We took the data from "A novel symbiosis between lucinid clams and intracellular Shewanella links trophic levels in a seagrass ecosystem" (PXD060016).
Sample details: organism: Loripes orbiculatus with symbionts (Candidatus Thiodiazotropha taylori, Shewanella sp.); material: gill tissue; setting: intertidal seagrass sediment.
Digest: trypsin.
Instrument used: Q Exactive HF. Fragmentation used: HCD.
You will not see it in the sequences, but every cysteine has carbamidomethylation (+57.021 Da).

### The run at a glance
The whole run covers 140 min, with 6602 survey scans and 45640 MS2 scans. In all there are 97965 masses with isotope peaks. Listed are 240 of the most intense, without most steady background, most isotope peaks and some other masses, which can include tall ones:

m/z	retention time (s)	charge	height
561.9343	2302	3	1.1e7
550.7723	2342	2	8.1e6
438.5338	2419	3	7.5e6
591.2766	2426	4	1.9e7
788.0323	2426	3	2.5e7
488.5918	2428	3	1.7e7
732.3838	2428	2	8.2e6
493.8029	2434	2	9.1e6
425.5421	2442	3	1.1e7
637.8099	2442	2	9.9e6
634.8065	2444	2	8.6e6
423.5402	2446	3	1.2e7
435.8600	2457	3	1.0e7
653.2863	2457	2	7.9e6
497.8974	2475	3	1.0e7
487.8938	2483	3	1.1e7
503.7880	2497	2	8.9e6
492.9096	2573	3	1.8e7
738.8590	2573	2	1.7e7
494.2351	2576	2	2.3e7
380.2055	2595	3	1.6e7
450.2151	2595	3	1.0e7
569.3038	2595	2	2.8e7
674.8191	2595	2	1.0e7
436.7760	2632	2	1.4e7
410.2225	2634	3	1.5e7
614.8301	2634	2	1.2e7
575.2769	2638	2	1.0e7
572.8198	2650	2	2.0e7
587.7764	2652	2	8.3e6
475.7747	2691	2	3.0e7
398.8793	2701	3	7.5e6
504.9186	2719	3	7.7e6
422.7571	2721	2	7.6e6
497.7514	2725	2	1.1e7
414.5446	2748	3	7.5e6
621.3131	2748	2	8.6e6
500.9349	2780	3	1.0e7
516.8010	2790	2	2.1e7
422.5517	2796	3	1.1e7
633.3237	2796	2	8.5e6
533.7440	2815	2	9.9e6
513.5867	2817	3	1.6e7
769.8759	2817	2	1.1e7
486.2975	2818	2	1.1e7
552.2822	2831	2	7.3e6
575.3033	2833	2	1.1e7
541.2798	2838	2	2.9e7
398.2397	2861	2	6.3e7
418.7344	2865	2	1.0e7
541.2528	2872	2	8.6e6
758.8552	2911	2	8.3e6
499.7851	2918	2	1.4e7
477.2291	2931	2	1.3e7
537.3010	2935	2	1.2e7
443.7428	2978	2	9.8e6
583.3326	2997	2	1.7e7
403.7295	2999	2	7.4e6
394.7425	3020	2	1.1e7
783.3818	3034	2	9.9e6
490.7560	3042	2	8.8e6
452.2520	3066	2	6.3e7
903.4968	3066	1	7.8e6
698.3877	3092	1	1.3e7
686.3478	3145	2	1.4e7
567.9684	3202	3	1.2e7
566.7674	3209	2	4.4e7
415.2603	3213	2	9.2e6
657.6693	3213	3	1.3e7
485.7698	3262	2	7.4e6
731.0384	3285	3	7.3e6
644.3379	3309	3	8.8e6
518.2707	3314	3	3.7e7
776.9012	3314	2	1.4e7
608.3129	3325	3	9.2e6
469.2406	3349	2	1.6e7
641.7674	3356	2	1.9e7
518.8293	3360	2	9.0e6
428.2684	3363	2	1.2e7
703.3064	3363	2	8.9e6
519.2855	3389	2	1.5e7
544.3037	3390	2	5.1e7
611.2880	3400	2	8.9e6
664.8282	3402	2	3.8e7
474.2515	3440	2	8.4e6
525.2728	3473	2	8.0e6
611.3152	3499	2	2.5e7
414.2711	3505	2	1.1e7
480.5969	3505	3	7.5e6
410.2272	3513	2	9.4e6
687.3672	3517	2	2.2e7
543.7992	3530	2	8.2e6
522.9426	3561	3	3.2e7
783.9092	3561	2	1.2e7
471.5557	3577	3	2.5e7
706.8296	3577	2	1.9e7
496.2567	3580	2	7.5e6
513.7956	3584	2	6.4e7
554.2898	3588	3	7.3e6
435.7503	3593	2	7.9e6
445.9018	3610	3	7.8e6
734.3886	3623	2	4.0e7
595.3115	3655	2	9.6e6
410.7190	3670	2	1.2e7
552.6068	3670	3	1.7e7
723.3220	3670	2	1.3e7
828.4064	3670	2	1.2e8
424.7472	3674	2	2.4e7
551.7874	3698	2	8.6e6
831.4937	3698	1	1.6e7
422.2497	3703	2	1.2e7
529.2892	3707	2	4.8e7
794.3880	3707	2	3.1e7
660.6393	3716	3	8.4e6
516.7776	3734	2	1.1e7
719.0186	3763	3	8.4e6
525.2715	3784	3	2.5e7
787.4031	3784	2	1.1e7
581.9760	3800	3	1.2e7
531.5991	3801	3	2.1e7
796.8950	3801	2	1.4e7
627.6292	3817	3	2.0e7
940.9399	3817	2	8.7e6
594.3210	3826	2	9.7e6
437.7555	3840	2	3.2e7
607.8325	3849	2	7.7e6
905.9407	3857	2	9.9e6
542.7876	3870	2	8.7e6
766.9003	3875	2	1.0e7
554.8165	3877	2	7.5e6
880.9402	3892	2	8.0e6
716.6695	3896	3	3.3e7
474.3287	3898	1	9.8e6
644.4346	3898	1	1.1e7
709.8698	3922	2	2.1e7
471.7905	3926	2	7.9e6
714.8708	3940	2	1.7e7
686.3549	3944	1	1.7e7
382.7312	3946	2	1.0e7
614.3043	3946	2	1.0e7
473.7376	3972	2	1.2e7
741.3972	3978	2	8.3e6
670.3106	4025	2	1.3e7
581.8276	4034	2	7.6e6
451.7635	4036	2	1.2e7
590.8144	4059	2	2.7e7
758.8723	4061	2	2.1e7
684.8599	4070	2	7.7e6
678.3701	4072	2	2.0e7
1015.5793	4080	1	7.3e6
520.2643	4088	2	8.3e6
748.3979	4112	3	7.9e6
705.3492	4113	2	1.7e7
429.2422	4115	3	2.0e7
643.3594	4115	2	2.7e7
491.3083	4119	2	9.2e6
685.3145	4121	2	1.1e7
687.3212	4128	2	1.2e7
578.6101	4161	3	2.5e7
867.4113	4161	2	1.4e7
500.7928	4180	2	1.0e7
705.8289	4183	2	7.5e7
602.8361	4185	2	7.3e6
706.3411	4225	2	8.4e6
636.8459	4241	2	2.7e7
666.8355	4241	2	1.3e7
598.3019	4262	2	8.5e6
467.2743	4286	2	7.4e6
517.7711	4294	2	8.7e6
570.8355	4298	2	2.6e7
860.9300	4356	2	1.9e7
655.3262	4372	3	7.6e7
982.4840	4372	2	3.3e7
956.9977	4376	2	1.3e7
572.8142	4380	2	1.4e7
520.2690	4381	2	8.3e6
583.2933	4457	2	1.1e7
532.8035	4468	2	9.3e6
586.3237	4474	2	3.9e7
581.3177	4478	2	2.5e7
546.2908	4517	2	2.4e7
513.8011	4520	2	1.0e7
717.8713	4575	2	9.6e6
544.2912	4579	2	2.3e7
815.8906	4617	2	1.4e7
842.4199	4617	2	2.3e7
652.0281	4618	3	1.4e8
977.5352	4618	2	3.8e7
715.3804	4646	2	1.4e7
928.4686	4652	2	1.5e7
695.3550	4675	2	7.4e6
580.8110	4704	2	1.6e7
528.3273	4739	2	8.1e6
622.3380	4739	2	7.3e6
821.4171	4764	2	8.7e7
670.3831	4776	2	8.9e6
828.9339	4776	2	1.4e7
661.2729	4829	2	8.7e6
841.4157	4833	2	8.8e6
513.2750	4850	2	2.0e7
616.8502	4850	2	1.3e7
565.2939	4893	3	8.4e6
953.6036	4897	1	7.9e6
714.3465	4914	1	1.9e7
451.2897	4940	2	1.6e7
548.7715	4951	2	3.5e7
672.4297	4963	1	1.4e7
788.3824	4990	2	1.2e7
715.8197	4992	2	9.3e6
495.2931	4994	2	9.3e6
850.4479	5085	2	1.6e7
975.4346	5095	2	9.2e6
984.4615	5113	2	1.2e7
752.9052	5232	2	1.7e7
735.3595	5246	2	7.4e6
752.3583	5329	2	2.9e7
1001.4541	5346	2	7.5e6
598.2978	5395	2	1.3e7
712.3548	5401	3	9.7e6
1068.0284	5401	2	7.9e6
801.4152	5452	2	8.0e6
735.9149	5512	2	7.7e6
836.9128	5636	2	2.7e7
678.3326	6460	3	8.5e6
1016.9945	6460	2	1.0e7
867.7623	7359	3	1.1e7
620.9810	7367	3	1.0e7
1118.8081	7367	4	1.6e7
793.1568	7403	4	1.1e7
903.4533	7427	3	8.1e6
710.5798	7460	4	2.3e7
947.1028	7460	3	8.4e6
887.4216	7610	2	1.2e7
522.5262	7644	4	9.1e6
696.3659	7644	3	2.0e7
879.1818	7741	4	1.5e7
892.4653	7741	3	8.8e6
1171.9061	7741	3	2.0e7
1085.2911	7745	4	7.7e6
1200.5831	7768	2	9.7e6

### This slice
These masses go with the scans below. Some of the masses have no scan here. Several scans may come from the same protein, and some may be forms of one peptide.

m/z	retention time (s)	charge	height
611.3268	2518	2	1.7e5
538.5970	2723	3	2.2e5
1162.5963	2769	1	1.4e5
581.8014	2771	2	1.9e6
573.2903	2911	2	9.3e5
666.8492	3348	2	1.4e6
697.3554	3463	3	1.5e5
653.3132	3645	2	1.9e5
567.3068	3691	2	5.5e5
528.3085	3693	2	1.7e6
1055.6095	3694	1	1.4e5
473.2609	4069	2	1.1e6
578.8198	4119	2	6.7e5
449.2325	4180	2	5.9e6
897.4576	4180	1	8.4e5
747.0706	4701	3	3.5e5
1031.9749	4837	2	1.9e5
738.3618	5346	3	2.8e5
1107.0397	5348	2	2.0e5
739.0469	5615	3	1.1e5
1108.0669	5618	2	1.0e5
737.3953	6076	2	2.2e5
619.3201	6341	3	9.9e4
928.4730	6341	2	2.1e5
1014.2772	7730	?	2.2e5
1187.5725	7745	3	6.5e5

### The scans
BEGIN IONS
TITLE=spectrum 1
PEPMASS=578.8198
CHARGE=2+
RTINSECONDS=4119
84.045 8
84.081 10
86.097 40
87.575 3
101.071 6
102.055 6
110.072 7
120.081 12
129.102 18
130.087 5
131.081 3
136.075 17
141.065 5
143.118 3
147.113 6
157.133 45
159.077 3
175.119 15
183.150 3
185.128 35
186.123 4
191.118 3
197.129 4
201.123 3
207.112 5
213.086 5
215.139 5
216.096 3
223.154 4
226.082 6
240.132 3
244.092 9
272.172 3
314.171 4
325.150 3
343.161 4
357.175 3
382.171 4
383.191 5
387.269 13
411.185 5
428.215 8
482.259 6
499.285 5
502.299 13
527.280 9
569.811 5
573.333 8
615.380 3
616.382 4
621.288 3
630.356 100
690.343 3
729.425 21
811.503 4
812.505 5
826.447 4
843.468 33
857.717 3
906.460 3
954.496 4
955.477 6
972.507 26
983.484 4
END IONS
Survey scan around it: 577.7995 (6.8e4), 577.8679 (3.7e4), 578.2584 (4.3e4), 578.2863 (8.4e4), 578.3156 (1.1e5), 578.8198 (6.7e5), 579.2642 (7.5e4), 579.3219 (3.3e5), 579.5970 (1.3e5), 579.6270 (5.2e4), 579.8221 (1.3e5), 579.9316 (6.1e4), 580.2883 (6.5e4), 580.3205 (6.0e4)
Assignment: ALENVGADIVR - 99%
Peaks accounted for: 84.045 = imm. E-H2O | 86.097 = imm. L/I | 102.055 = imm. E | 157.133 = a2 | 175.119 = y1 | 185.128 = b2 | 216.096 = EN-CO internal | 226.082 = EN-H2O internal | 244.092 = EN internal | 314.171 = b3 | 325.150 = ENV-H2O internal | 343.161 = ENV internal | 357.175 = LEN internal | 387.269 = y3 | 411.185 = b4-NH3 | 428.215 = b4 | 499.285 = a5 | 502.299 = y4 | 527.280 = b5 | 569.811 = prec-H2O²⁺ | 573.333 = y5 | 630.356 = y6 | 729.425 = y7 | 826.447 = y8-NH3 | 843.468 = y8 | 954.496 = y9-H2O | 955.477 = y9-NH3 | 972.507 = y9

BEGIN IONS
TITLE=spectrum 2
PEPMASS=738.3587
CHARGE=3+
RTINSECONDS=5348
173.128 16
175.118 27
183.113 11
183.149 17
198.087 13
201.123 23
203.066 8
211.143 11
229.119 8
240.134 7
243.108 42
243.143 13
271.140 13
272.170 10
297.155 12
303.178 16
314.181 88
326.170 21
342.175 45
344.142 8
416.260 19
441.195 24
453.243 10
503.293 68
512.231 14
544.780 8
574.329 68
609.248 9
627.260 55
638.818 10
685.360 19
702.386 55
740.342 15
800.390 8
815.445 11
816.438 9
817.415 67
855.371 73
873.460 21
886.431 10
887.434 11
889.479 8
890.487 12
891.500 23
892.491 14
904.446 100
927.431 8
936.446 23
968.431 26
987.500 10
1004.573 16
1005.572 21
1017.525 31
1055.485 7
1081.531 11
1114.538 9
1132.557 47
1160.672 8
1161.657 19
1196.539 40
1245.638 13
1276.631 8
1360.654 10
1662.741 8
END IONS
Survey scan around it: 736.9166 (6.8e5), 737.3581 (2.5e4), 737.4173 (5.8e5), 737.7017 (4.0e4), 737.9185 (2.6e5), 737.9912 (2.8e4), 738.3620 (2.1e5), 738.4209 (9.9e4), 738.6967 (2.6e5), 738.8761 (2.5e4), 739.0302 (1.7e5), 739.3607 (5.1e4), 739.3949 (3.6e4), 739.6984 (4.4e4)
Assignment: AGGGVPLDDADIDLSDQASLQR - 99%
Source protein: Cytochrome c1 (JAZ07_02855, A0A9E4U4S7, Candidatus Thiodiazotropha)
Peaks accounted for: 173.128 = LS-CO internal | 175.118 = y1 | 183.113 = LS-H2O internal | 183.149 = PL-CO internal | 201.123 = LS internal | 203.066 = SD internal | 211.143 = PL internal | 229.119 = LD internal | 243.108 = b4 | 243.143 = y4-H2O²⁺ | 271.140 = GGGV internal | 303.178 = y2 | 314.181 = a5 | 326.170 = PLD internal | 342.175 = b5 | 344.142 = LDD internal | 416.260 = y3 | 441.195 = PLDD internal | 503.293 = y4 | 512.231 = PLDDA internal | 574.329 = y5 | 627.260 = PLDDAD internal | 685.360 = y6-NH3 | 702.386 = y6 | 800.390 = y7-NH3 | 817.415 = y7 | 886.431 = y8-H2O | 887.434 = y8-H2O M+1 | 904.446 = y8 | 936.446 = y17²⁺ | 968.431 = b11 | 1017.525 = y9 | 1114.538 = y10-H2O | 1132.557 = y10 | 1196.539 = b13 | 1245.638 = y11 | 1360.654 = y12

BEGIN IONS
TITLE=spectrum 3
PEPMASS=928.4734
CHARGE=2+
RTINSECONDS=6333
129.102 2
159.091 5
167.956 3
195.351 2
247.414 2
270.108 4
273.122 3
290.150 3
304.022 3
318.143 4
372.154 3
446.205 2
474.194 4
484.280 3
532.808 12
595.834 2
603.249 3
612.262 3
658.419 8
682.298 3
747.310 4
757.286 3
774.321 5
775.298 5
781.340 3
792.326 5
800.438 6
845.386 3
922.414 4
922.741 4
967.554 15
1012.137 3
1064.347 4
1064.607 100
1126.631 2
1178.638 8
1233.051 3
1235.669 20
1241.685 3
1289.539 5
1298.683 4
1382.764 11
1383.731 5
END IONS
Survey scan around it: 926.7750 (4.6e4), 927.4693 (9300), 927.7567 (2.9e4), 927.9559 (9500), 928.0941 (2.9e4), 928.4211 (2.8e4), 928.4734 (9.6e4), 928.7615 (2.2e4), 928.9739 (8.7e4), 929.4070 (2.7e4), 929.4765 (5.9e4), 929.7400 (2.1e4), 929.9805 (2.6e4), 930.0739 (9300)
Assignment: GTEWFGNPPPDLSVIAR - 90%
Source protein: Cytochrome c1 (JAZ07_02855, A0A9E4U4S7, Candidatus Thiodiazotropha)
Peaks accounted for: 159.091 = imm. W | 270.108 = b3-H2O | 446.205 = a4 | 474.194 = b4 | 484.280 = y9²⁺ | 532.808 = y10²⁺ | 603.249 = b5-H2O | 658.419 = y6 | 774.321 = b7-H2O | 775.298 = b7-NH3 | 792.326 = b7 | 967.554 = y9 | 1064.607 = y10 | 1178.638 = y11 | 1235.669 = y12

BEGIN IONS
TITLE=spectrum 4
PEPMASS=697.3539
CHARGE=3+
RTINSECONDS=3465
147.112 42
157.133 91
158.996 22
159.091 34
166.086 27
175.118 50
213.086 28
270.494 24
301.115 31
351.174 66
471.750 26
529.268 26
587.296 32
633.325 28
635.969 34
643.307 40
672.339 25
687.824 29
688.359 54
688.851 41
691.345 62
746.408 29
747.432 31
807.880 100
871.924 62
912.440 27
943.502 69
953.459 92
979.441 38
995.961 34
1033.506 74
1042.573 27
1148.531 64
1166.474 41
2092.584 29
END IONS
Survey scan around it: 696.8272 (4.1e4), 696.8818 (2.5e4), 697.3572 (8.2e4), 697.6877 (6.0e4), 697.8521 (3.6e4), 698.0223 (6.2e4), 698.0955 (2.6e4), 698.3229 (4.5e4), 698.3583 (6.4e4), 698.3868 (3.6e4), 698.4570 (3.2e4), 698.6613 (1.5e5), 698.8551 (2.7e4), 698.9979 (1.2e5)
Assignment: AIYKTEVHN(deam)GTETEVLER - 90%
Source protein: Cytochrome c1 (JAZ07_02855, A0A9E4U4S7, Candidatus Thiodiazotropha)
Peaks accounted for: 157.133 = a2 | 175.118 = y1 | 471.750 = b8²⁺ | 529.268 = b9²⁺ | 643.307 = y11²⁺ | 688.359 = b6-H2O | 691.345 = prec-H2O³⁺ | 746.408 = y6 | 807.880 = y14²⁺ | 871.924 = y15²⁺ | 953.459 = y16²⁺ | 1033.506 = y9 | 1148.531 = y10

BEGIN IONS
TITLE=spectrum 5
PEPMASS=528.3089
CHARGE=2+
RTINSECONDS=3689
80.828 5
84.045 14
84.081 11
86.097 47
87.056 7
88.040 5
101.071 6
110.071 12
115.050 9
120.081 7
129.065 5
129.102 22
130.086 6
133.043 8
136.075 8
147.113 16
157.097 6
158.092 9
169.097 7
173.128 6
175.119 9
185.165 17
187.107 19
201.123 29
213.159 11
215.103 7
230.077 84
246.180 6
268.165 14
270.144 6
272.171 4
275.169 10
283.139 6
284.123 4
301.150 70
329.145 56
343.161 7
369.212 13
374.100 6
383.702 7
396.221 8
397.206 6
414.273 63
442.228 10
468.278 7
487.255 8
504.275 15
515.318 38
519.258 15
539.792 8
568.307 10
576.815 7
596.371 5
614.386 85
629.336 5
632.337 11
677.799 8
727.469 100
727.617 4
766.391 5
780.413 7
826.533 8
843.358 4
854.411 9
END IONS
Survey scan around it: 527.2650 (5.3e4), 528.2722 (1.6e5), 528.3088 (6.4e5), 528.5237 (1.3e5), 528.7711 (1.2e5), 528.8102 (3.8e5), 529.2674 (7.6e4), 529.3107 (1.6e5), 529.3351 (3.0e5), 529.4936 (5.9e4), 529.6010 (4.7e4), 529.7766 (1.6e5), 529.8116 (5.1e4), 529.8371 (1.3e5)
Assignment: GGDVIVTPAVK - 99%
Source protein: Large ribosomal subunit protein uL3 (rplC, A0A9E4T3C7, Candidatus Thiodiazotropha)
Peaks accounted for: 84.081 = imm. K-NH3 | 86.097 = imm. L/I | 87.056 = a2 | 88.040 = imm. D | 115.050 = b2 | 129.102 = y1-H2O | 130.086 = y1-NH3 | 147.113 = y1 | 169.097 = PA internal | 173.128 = VT-CO internal | 185.165 = VI-CO internal | 187.107 = DV-CO internal | 201.123 = VT internal | 213.159 = VI internal | 215.103 = DV internal | 230.077 = b3 | 246.180 = y2 | 268.165 = PAV internal | 270.144 = TPA internal | 301.150 = a4 | 329.145 = b4 | 369.212 = VTPA internal | 414.273 = y4 | 442.228 = b5 | 515.318 = y5 | 596.371 = y6-H2O | 614.386 = y6 | 727.469 = y7 | 826.533 = y8

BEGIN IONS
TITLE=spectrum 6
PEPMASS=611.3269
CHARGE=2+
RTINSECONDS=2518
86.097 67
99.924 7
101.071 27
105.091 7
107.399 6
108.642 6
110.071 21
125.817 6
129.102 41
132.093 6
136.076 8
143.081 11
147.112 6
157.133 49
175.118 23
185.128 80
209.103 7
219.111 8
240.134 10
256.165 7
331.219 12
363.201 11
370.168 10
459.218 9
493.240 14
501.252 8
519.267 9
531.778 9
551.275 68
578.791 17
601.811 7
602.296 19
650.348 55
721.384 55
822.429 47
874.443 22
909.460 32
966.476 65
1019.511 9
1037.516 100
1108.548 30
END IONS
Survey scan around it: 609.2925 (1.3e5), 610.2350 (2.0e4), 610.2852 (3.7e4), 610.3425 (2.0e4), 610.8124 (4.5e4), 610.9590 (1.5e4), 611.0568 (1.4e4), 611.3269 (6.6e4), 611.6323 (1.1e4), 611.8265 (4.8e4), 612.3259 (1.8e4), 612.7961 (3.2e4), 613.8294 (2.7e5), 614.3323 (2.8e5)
Assignment: IAAGSTAVSTSTR - 99%
Source protein: Aconitate hydratase B (acnB, A0A944M5U5, Candidatus Thiodiazotropha)
Peaks accounted for: 86.097 = imm. L/I | 143.081 = AA internal | 157.133 = a2 | 175.118 = y1 | 185.128 = b2 | 256.165 = b3 | 363.201 = y3 | 519.267 = y11²⁺ | 551.275 = y5 | 650.348 = y6 | 721.384 = y7 | 822.429 = y8 | 909.460 = y9 | 966.476 = y10 | 1019.511 = y11-H2O | 1037.516 = y11 | 1108.548 = y12

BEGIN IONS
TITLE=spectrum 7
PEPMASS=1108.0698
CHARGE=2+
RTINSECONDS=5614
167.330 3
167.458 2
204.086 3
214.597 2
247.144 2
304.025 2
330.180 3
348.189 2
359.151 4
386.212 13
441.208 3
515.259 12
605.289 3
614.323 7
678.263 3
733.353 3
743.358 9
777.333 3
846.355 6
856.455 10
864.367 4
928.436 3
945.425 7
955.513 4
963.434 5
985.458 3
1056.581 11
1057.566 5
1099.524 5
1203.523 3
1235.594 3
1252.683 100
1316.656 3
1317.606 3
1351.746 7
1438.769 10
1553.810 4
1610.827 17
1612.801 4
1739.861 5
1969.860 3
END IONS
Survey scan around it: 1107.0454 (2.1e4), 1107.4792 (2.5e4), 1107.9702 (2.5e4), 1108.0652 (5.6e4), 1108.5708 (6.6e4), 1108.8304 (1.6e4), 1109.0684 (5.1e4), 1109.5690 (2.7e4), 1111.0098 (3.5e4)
Assignment: VFTEQGDSVPVTVIEVEPNR - 98%
Source protein: Large ribosomal subunit protein uL3 (rplC, A0A9E4T3C7, Candidatus Thiodiazotropha)
Peaks accounted for: 247.144 = b2 | 330.180 = b3-H2O | 348.189 = b3 | 359.151 = TEQ internal | 386.212 = y3 | 515.259 = y4 | 605.289 = b5 | 614.323 = y5 | 743.358 = y6 | 777.333 = b7 | 846.355 = b8-H2O | 856.455 = y7 | 864.367 = b8 | 945.425 = b9-H2O | 955.513 = y8 | 963.434 = b9 | 1252.683 = y11 | 1351.746 = y12 | 1438.769 = y13 | 1553.810 = y14 | 1610.827 = y15

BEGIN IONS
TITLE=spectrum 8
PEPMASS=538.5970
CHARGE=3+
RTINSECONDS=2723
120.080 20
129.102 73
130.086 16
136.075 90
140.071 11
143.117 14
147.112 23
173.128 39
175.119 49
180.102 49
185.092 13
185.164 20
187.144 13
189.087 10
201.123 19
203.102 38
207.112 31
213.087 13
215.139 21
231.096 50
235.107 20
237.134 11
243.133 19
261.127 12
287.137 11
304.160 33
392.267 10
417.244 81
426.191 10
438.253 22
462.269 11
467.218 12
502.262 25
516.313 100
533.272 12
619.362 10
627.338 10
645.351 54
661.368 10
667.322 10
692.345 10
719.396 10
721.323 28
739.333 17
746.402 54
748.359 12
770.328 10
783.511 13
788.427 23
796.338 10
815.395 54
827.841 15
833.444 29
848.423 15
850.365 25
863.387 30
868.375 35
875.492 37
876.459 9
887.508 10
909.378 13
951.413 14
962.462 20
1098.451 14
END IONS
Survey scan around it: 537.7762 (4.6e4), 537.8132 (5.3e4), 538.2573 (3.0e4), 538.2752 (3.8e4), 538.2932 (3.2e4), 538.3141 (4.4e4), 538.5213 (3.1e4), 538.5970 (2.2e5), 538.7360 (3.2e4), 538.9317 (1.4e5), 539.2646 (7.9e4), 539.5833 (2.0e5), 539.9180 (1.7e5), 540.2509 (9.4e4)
Assignment: TEVHNGTETEVLER - 99%
Source protein: Cytochrome c1 (JAZ07_02855, A0A9E4U4S7, Candidatus Thiodiazotropha)
Peaks accounted for: 175.119 = y1 | 203.102 = a2 | 213.087 = b2-H2O | 215.139 = LE-CO internal | 231.096 = b2 | 237.134 = VH internal | 243.133 = LE internal | 287.137 = y2-NH3 | 304.160 = y2 | 417.244 = y3 | 467.218 = b4 | 516.313 = y4 | 627.338 = y5-H2O | 645.351 = y5 | 692.345 = y12²⁺ | 721.323 = b7-H2O | 739.333 = b7 | 746.402 = y6 | 748.359 = y13-NH3²⁺ | 850.365 = b8-H2O | 868.375 = b8 | 951.413 = b9-H2O

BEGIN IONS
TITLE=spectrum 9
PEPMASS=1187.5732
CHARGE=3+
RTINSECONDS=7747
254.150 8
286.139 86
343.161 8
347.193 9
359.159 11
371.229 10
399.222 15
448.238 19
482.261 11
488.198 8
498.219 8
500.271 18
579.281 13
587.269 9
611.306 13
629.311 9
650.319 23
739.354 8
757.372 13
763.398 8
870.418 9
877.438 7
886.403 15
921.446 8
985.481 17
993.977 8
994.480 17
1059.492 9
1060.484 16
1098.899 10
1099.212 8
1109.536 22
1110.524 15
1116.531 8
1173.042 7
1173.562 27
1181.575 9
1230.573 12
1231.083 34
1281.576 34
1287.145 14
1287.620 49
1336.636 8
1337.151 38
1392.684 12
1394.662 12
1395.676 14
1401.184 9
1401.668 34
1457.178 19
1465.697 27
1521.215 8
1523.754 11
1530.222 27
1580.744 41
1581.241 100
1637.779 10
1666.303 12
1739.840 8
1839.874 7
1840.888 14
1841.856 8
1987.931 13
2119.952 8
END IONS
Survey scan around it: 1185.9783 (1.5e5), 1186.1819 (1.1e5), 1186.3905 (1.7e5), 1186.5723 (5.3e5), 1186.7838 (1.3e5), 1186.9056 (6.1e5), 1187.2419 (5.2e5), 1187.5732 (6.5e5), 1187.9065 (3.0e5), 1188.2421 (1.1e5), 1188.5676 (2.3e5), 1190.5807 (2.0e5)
Assignment: DLGLTEQEVIDN(deam)LMFTTDKIGDTMNIAMTAEK with an M+2 precursor - 90%
Source protein: Cytochrome c1 (JAZ07_02855, A0A9E4U4S7, Candidatus Thiodiazotropha)
Peaks accounted for: 286.139 = b3 | 347.193 = y3 | 371.229 = a4 | 399.222 = b4 | 448.238 = y4 | 482.261 = b5-H2O | 488.198 = TEQE internal | 500.271 = b5 | 579.281 = y5 | 611.306 = b6-H2O | 629.311 = b6 | 650.319 = y6 | 739.354 = b7-H2O | 757.372 = b7 | 763.398 = y7 | 877.438 = y8 | 886.403 = b8 | 985.481 = b9 | 993.977 = y18²⁺ | 994.480 = y18²⁺ M+1 | 1059.492 = y19²⁺ | 1109.536 = y10 | 1173.562 = y21²⁺ | 1231.083 = y22²⁺ | 1281.576 = y12 | 1287.620 = y23²⁺ | 1337.151 = y24²⁺ | 1392.684 = y25-H2O²⁺ | 1394.662 = y13 | 1395.676 = y13 M+1 | 1401.668 = y25²⁺ | 1457.178 = y26-NH3²⁺ | 1465.697 = y26²⁺ | 1521.215 = y27-H2O²⁺ | 1530.222 = y27²⁺ | 1580.744 = y28²⁺ | 1581.241 = y28²⁺ M+1 | 1637.779 = y15 | 1839.874 = y17 | 1840.888 = y17 M+1

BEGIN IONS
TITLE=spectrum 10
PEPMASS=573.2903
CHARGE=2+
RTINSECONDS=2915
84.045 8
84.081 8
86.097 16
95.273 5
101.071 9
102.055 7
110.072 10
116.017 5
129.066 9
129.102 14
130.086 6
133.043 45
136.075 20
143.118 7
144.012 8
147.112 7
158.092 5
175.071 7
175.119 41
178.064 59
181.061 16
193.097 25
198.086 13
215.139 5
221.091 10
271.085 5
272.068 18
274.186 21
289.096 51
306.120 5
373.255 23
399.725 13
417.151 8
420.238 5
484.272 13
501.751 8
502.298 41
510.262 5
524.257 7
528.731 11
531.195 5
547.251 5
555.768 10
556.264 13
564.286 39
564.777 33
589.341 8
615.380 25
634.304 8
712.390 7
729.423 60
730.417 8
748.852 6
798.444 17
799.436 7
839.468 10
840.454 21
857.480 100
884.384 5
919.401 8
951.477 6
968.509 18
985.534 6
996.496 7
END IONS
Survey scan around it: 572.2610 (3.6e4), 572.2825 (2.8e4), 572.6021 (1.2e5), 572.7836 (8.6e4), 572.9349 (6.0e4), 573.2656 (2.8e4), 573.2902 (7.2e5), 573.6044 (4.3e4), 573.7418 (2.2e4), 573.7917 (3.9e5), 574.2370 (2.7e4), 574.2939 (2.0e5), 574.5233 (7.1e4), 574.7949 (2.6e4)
Assignment: CQQNLEVVR - 99%
Source protein: Large ribosomal subunit protein uL3 (rplC, A0A9E4T3C7, Candidatus Thiodiazotropha)
Peaks accounted for: 84.045 = imm. E-H2O | 86.097 = imm. L/I | 101.071 = imm. Q | 102.055 = imm. E | 133.043 = a1 | 158.092 = y1-NH3 | 175.119 = y1 | 271.085 = b2-H2O | 272.068 = b2-NH3 | 274.186 = y2 | 289.096 = b2 | 373.255 = y3 | 417.151 = b3 | 420.238 = y7-H2O²⁺ | 484.272 = y8-H2O²⁺ | 502.298 = y4 | 531.195 = b4 | 564.286 = prec-H2O²⁺ | 564.777 = prec-NH3²⁺ | 615.380 = y5 | 712.390 = y6-NH3 | 729.423 = y6 | 839.468 = y7-H2O | 840.454 = y7-NH3 | 857.480 = y7 | 968.509 = y8-NH3 | 985.534 = y8

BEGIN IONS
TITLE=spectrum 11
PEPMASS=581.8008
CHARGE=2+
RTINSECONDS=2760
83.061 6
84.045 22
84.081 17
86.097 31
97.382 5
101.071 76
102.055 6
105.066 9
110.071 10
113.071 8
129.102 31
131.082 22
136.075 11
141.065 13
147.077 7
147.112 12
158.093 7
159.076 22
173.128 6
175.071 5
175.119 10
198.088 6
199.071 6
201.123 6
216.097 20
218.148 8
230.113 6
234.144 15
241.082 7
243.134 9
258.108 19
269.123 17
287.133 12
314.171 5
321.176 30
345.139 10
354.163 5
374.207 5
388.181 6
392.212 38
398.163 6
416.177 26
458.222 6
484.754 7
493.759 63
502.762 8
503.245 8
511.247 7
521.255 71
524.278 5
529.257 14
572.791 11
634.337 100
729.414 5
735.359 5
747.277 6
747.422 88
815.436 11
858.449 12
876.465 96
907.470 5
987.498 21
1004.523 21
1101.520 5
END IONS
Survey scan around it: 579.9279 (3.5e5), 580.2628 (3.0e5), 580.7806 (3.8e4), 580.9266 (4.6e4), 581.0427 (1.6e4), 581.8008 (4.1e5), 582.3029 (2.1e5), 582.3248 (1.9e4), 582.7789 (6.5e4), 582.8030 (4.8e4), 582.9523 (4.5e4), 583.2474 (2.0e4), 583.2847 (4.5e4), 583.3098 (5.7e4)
Assignment: ASQELIEASSK - 99%
Peaks accounted for: 84.045 = imm. E-H2O | 84.081 = imm. K-NH3 | 86.097 = imm. L/I | 101.071 = imm. Q | 102.055 = imm. E | 129.102 = y1-H2O | 131.082 = a2 | 141.065 = b2-H2O | 147.077 = SS-CO internal | 147.112 = y1 | 159.076 = b2 | 175.071 = SS internal | 198.088 = SQ-H2O internal | 216.097 = SQ internal | 230.113 = QE-CO internal | 234.144 = y2 | 243.134 = EL internal | 258.108 = QE internal | 269.123 = b3-H2O | 287.133 = b3 | 314.171 = IEA internal | 321.176 = y3 | 345.139 = SQE internal | 374.207 = y4-H2O | 388.181 = a4 | 392.212 = y4 | 398.163 = b4-H2O | 416.177 = b4 | 458.222 = SQEL internal | 493.759 = y9-H2O²⁺ | 502.762 = y9²⁺ | 503.245 = y5-H2O | 511.247 = b5-H2O | 521.255 = y5 | 529.257 = b5 | 572.791 = prec-H2O²⁺ | 634.337 = y6 | 729.414 = y7-H2O | 747.422 = y7 | 858.449 = y8-H2O | 876.465 = y8 | 987.498 = y9-NH3 | 1004.523 = y9

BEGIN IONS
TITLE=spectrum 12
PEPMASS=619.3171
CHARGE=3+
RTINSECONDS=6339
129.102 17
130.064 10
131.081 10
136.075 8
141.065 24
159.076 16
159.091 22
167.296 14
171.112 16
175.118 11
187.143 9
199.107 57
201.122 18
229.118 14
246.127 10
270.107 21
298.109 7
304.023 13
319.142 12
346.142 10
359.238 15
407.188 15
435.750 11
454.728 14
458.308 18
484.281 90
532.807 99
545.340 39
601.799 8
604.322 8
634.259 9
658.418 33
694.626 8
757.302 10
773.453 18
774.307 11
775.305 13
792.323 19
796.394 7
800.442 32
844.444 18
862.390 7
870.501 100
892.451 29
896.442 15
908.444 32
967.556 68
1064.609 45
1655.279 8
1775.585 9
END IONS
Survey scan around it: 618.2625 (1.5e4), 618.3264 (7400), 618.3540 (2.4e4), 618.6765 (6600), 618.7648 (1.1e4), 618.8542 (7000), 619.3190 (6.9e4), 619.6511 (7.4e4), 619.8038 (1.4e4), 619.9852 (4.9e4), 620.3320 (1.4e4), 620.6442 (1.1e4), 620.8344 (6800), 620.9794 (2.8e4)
Same neutral mass as scan 3, in a different charge state and at about the same time. Shared peaks include scan 3's b7, y6, y9, y9²⁺, y10 and y10²⁺.
Assignment: GTEWFGNPPPDLSVIAR - 98%
Source protein: Cytochrome c1 (JAZ07_02855, A0A9E4U4S7, Candidatus Thiodiazotropha)
Peaks accounted for: 131.081 = a2 | 141.065 = b2-H2O | 159.076 = b2 | 159.091 = imm. W | 175.118 = y1 | 201.122 = LS internal | 229.118 = DL internal | 270.107 = b3-H2O | 319.142 = FGN internal | 359.238 = y3 | 407.188 = PPPD internal | 435.750 = y8²⁺ | 458.308 = y4 | 484.281 = y9²⁺ | 532.807 = y10²⁺ | 545.340 = y5 | 658.418 = y6 | 773.453 = y7 | 775.305 = b7-NH3 | 792.323 = b7 | 870.501 = y8 | 967.556 = y9 | 1064.609 = y10

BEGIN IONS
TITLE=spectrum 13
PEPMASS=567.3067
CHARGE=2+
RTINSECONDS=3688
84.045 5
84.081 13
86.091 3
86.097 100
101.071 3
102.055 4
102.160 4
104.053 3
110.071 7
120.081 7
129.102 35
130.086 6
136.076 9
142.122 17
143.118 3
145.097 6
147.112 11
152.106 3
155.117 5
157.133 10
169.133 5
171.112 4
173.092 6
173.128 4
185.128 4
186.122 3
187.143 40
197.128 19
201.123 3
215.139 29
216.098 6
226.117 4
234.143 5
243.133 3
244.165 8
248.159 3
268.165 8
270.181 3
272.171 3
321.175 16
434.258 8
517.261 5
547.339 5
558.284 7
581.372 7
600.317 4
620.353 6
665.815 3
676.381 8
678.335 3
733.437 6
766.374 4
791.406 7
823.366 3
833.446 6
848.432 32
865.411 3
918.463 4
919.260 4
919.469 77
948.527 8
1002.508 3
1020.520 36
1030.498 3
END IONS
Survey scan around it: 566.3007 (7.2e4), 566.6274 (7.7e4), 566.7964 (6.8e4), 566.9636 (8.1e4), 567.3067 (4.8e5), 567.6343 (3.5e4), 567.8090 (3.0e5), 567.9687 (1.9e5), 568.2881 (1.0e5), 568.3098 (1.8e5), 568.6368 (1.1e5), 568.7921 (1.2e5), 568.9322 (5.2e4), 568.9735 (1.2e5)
Assignment: ITAGDELLSSK - 99%
Source protein: OsmC family protein (JAY77_12175, A0A9E4TT07, Candidatus Thiodiazotropha)
Peaks accounted for: 84.045 = imm. E-H2O | 84.081 = imm. K-NH3 | 86.097 = imm. L/I | 102.055 = imm. E | 129.102 = y1-H2O | 130.086 = y1-NH3 | 145.097 = TA-CO internal | 147.112 = y1 | 173.092 = TA internal | 173.128 = LS-CO internal | 187.143 = a2 | 197.128 = b2-H2O | 201.123 = LS internal | 215.139 = b2 | 234.143 = y2 | 243.133 = EL internal | 268.165 = b3-H2O | 321.175 = y3 | 434.258 = y4 | 547.339 = y5 | 676.381 = y6 | 791.406 = y7 | 848.432 = y8 | 919.469 = y9 | 1002.508 = y10-H2O | 1020.520 = y10

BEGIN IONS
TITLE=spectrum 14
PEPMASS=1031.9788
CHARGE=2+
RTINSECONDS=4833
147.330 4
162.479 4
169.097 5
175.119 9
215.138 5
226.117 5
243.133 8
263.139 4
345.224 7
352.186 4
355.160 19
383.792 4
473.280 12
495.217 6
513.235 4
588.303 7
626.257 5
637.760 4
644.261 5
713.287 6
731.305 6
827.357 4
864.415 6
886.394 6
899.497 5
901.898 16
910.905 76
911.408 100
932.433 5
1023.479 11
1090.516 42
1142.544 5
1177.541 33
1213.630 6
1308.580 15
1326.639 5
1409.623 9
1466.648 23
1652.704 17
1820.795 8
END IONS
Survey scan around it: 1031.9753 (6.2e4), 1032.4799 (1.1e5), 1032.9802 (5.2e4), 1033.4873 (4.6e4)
Assignment: LEPAGEGTMSPEEFDQVAR - 99%
Source protein: Cytochrome c1 (JAZ07_02855, A0A9E4U4S7, Candidatus Thiodiazotropha)
Peaks accounted for: 169.097 = PA internal | 175.119 = y1 | 215.138 = a2 | 226.117 = PAG internal | 243.133 = b2 | 345.224 = y3 | 355.160 = EPAG internal | 473.280 = y4 | 588.303 = y5 | 864.415 = y7 | 886.394 = b9 | 901.898 = y17-H2O²⁺ | 910.905 = y17²⁺ | 911.408 = y17²⁺ M+1 | 1090.516 = y9 | 1177.541 = y10 | 1308.580 = y11 | 1409.623 = y12 | 1466.648 = y13 | 1652.704 = y15 | 1820.795 = y17

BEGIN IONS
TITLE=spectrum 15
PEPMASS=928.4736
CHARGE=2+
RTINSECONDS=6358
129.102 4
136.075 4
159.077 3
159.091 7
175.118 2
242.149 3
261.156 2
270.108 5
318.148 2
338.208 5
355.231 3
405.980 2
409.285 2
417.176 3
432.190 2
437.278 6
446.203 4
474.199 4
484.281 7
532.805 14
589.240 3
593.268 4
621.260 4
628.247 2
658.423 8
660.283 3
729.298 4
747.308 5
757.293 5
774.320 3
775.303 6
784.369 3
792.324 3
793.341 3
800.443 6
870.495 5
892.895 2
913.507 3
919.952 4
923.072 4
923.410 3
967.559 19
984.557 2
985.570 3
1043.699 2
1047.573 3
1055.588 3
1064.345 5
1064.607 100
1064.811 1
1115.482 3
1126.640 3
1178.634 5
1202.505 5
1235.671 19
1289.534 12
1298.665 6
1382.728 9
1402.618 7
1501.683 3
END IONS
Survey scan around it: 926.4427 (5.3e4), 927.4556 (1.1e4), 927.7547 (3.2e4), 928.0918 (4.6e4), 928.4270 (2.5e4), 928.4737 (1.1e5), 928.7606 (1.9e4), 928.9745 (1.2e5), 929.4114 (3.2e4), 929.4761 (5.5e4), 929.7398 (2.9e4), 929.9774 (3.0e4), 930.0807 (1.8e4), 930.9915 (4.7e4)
The same precursor as scan 3 and at about the same time. The peaks in common include scan 3's b7, y6, y9, y9²⁺, y10, y10²⁺, y11 and y12.
Assignment: GTEWFGNPPPDLSVIAR - 98%
Source protein: Cytochrome c1 (JAZ07_02855, A0A9E4U4S7, Candidatus Thiodiazotropha)
Peaks accounted for: 159.077 = b2 | 159.091 = imm. W | 175.118 = y1 | 270.108 = b3-H2O | 417.176 = TEW internal | 446.203 = a4 | 474.199 = b4 | 484.281 = y9²⁺ | 532.805 = y10²⁺ | 593.268 = a5 | 621.260 = b5 | 658.423 = y6 | 660.283 = b6-H2O | 774.320 = b7-H2O | 775.303 = b7-NH3 | 792.324 = b7 | 870.495 = y8 | 919.952 = prec-NH3²⁺ | 967.559 = y9 | 1047.573 = y10-NH3 | 1064.607 = y10 | 1178.634 = y11 | 1235.671 = y12 | 1382.728 = y13

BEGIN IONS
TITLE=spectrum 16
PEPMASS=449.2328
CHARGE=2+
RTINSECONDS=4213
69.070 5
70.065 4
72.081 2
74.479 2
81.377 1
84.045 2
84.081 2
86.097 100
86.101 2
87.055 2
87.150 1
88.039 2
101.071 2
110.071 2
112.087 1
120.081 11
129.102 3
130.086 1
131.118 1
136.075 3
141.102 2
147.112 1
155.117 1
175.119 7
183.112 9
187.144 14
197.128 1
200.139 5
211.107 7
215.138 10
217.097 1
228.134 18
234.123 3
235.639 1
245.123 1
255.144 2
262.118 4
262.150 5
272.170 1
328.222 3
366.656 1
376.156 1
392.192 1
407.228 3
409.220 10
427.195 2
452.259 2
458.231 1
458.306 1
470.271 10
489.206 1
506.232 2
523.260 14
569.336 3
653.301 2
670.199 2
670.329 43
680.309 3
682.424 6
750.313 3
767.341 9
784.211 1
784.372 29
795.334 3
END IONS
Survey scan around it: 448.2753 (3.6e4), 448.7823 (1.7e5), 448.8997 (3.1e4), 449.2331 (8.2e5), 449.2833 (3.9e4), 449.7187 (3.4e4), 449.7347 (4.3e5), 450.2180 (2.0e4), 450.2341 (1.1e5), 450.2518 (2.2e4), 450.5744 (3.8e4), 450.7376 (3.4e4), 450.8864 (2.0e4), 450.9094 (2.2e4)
Assignment: INFNFSR - 98%
Peaks accounted for: 86.097 = imm. L/I | 87.055 = imm. N | 112.087 = imm. R-NH3 | 120.081 = imm. F | 175.119 = y1 | 200.139 = a2 | 211.107 = b2-NH3 | 228.134 = b2 | 234.123 = NF-CO internal | 245.123 = y2-NH3 | 262.118 = NF internal | 262.150 = y2 | 392.192 = y3-NH3 | 409.220 = y3 | 506.232 = y4-NH3 | 523.260 = y4 | 653.301 = y5-NH3 | 670.329 = y5 | 767.341 = y6-NH3 | 784.372 = y6

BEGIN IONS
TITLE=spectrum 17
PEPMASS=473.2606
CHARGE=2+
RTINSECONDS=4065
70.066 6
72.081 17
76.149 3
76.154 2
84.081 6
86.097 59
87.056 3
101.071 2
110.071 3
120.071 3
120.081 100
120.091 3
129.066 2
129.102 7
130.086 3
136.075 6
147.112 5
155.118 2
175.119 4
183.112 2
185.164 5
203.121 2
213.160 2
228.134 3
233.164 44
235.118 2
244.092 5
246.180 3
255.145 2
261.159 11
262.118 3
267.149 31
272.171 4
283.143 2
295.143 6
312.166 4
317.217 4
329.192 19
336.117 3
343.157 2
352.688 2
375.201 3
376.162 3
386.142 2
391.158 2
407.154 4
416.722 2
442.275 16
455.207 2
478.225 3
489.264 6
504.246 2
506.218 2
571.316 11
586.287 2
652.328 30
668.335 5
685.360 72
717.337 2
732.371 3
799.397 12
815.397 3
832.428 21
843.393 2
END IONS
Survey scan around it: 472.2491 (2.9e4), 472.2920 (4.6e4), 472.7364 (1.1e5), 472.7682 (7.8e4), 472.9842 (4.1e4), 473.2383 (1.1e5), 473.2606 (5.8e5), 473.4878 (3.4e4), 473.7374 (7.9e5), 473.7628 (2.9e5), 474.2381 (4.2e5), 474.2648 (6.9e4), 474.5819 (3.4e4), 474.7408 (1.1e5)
Assignment: LFNELGPR - 98%
Source protein: Large ribosomal subunit protein bL17 (rplQ, A0A1S2AIP9, Shewanella algae)
Peaks accounted for: 70.066 = imm. P | 86.097 = imm. L/I | 87.056 = imm. N | 120.081 = imm. F | 175.119 = y1 | 233.164 = a2 | 244.092 = NE internal | 255.145 = y2-NH3 | 261.159 = b2 | 262.118 = FN internal | 272.171 = y2 | 312.166 = y3-NH3 | 329.192 = y3 | 375.201 = b3 | 391.158 = FNE internal | 416.722 = y7²⁺ | 442.275 = y4 | 504.246 = b4 | 571.316 = y5 | 668.335 = y6-NH3 | 685.360 = y6 | 815.397 = y7-NH3 | 832.428 = y7

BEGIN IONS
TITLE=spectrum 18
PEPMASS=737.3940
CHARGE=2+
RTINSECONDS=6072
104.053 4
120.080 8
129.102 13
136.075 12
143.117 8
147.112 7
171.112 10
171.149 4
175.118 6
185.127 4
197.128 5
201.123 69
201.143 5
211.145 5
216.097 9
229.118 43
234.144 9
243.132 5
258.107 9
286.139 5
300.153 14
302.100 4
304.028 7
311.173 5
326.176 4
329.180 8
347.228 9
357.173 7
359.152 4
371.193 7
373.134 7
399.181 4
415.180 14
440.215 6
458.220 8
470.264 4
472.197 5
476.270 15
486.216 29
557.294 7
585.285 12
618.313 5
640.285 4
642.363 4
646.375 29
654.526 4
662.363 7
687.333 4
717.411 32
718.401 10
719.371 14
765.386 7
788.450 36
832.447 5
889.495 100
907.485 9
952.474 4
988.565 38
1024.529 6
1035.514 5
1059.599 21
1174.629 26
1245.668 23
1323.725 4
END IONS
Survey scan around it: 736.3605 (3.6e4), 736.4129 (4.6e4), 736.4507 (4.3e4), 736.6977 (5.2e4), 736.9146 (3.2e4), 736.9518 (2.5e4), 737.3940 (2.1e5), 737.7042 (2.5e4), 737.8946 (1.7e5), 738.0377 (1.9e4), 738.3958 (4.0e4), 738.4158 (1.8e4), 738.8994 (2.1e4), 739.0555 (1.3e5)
Assignment: unknown

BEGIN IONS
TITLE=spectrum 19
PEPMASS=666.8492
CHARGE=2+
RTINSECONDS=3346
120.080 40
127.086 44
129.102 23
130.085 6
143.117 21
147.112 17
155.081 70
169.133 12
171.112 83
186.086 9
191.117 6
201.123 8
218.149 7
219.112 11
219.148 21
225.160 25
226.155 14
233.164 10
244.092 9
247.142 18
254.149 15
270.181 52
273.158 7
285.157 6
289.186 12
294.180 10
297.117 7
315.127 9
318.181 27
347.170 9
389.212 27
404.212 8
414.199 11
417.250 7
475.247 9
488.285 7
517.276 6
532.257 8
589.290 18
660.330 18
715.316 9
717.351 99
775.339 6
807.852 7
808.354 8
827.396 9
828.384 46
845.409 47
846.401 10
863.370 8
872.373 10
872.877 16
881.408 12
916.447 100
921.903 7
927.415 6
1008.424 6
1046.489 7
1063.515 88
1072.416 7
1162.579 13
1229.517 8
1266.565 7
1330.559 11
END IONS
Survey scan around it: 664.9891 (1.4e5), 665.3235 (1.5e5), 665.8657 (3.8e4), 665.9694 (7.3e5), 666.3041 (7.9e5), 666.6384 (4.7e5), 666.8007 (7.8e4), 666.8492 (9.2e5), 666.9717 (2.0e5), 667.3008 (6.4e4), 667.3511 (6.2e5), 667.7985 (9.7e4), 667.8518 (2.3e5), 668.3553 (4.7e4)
Assignment: VAVFAQGANADAAK - 99%
Source protein: Large ribosomal subunit protein uL1 (rplA, A0A9E4U3N3, Candidatus Thiodiazotropha)
Peaks accounted for: 120.080 = imm. F | 129.102 = y1-H2O | 130.085 = y1-NH3 | 143.117 = a2 | 147.112 = y1 | 171.112 = b2 | 186.086 = QG internal | 191.117 = FA-CO internal | 201.123 = y2-NH3 | 218.149 = y2 | 219.112 = FA internal | 219.148 = VF-CO internal | 247.142 = VF internal | 270.181 = b3 | 289.186 = y3 | 318.181 = AVF internal | 347.170 = FAQ internal | 404.212 = y4 | 414.199 = y9-H2O²⁺ | 417.250 = b4 | 475.247 = y5 | 488.285 = b5 | 532.257 = y11²⁺ | 589.290 = y6 | 660.330 = y7 | 717.351 = y8 | 827.396 = y9-H2O | 828.384 = y9-NH3 | 845.409 = y9 | 916.447 = y10 | 1046.489 = y11-NH3 | 1063.515 = y11 | 1162.579 = y12

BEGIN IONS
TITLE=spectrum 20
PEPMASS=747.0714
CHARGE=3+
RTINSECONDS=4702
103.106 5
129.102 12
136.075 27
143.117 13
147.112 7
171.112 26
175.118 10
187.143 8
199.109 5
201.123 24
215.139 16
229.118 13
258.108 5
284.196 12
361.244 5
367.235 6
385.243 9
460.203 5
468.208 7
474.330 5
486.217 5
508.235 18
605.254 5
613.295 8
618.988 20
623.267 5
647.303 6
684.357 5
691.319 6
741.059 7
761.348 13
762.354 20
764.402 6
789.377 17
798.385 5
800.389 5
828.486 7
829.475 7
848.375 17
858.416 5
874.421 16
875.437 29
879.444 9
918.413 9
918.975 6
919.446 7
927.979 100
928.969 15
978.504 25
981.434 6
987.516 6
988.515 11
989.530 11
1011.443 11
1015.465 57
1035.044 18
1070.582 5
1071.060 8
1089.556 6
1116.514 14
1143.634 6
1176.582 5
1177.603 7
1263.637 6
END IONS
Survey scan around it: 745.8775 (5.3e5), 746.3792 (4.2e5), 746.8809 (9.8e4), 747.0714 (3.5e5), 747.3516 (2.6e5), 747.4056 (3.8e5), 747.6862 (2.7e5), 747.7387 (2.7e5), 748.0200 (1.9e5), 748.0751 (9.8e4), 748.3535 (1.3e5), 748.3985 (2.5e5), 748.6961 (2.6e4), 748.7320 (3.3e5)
Assignment: VALTPTENRNPGDETGILTIK - 99%
Source protein: Uncharacterized protein (JAZ07_15140, A0A9E4N4Z4, Candidatus Thiodiazotropha)
Peaks accounted for: 129.102 = y1-H2O | 143.117 = a2 | 147.112 = y1 | 171.112 = b2 | 284.196 = b3 | 361.244 = y3 | 367.235 = b4-H2O | 385.243 = b4 | 474.330 = y4 | 741.059 = prec-H2O³⁺ | 764.402 = y14²⁺ | 789.377 = b15-H2O²⁺ | 798.385 = b15²⁺ | 879.444 = y16²⁺ | 918.975 = y17-H2O²⁺ | 927.979 = y17²⁺ | 978.504 = y18²⁺ | 1035.044 = y19²⁺ | 1143.634 = y11

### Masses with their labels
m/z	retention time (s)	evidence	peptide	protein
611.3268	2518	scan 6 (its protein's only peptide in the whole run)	IAAGSTAVSTSTR	acnB (rests on one peptide)
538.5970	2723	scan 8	TEVHNGTETEVLER	Cytochrome c1 (A0A9E4U4S7)
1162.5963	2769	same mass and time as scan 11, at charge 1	ASQELIEASSK	-
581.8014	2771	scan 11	ASQELIEASSK	-
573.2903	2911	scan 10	CQQNLEVVR	rplC
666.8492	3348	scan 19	VAVFAQGANADAAK	rplA
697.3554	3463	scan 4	AIYKTEVHN(deam)GTETEVLER	Cytochrome c1 (A0A9E4U4S7)
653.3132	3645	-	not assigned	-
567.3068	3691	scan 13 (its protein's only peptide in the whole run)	ITAGDELLSSK	OsmC family protein (A0A9E4TT07) (rests on one peptide)
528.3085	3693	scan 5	GGDVIVTPAVK	rplC
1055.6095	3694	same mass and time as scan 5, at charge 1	GGDVIVTPAVK	rplC
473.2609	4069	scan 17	LFNELGPR	rplQ
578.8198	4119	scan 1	ALENVGADIVR	-
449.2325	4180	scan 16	INFNFSR	-
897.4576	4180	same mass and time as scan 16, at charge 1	INFNFSR	-
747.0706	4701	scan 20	VALTPTENRNPGDETGILTIK	Uncharacterized protein (A0A9E4N4Z4)
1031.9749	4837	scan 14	LEPAGEGTMSPEEFDQVAR	Cytochrome c1 (A0A9E4U4S7)
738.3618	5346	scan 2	AGGGVPLDDADIDLSDQASLQR	Cytochrome c1 (A0A9E4U4S7)
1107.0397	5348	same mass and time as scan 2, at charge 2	AGGGVPLDDADIDLSDQASLQR	Cytochrome c1 (A0A9E4U4S7)
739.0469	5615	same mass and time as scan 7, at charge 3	VFTEQGDSVPVTVIEVEPNR	rplC
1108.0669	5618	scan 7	VFTEQGDSVPVTVIEVEPNR	rplC
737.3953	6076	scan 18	not assigned	-
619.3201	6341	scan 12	GTEWFGNPPPDLSVIAR	Cytochrome c1 (A0A9E4U4S7)
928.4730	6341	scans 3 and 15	GTEWFGNPPPDLSVIAR	Cytochrome c1 (A0A9E4U4S7)
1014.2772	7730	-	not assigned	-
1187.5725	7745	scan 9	DLGLTEQEVIDN(deam)LMFTTDKIGDTMNIAMTAEK with an M+2 precursor	Cytochrome c1 (A0A9E4U4S7)

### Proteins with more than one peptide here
- Scans 2, 3, 4, 8, 9, 12, 14 and 15: 6 peptides of Cytochrome c1 (JAZ07_02855, A0A9E4U4S7, Candidatus Thiodiazotropha). These scans cover residues 20-41, 67-115 and 162-198 of its 245 residues.
- Scans 5, 7 and 10: 3 peptides of Large ribosomal subunit protein uL3 (rplC, A0A9E4T3C7, Candidatus Thiodiazotropha). These scans cover residues 15-34, 174-182 and 201-211 of its 216 residues.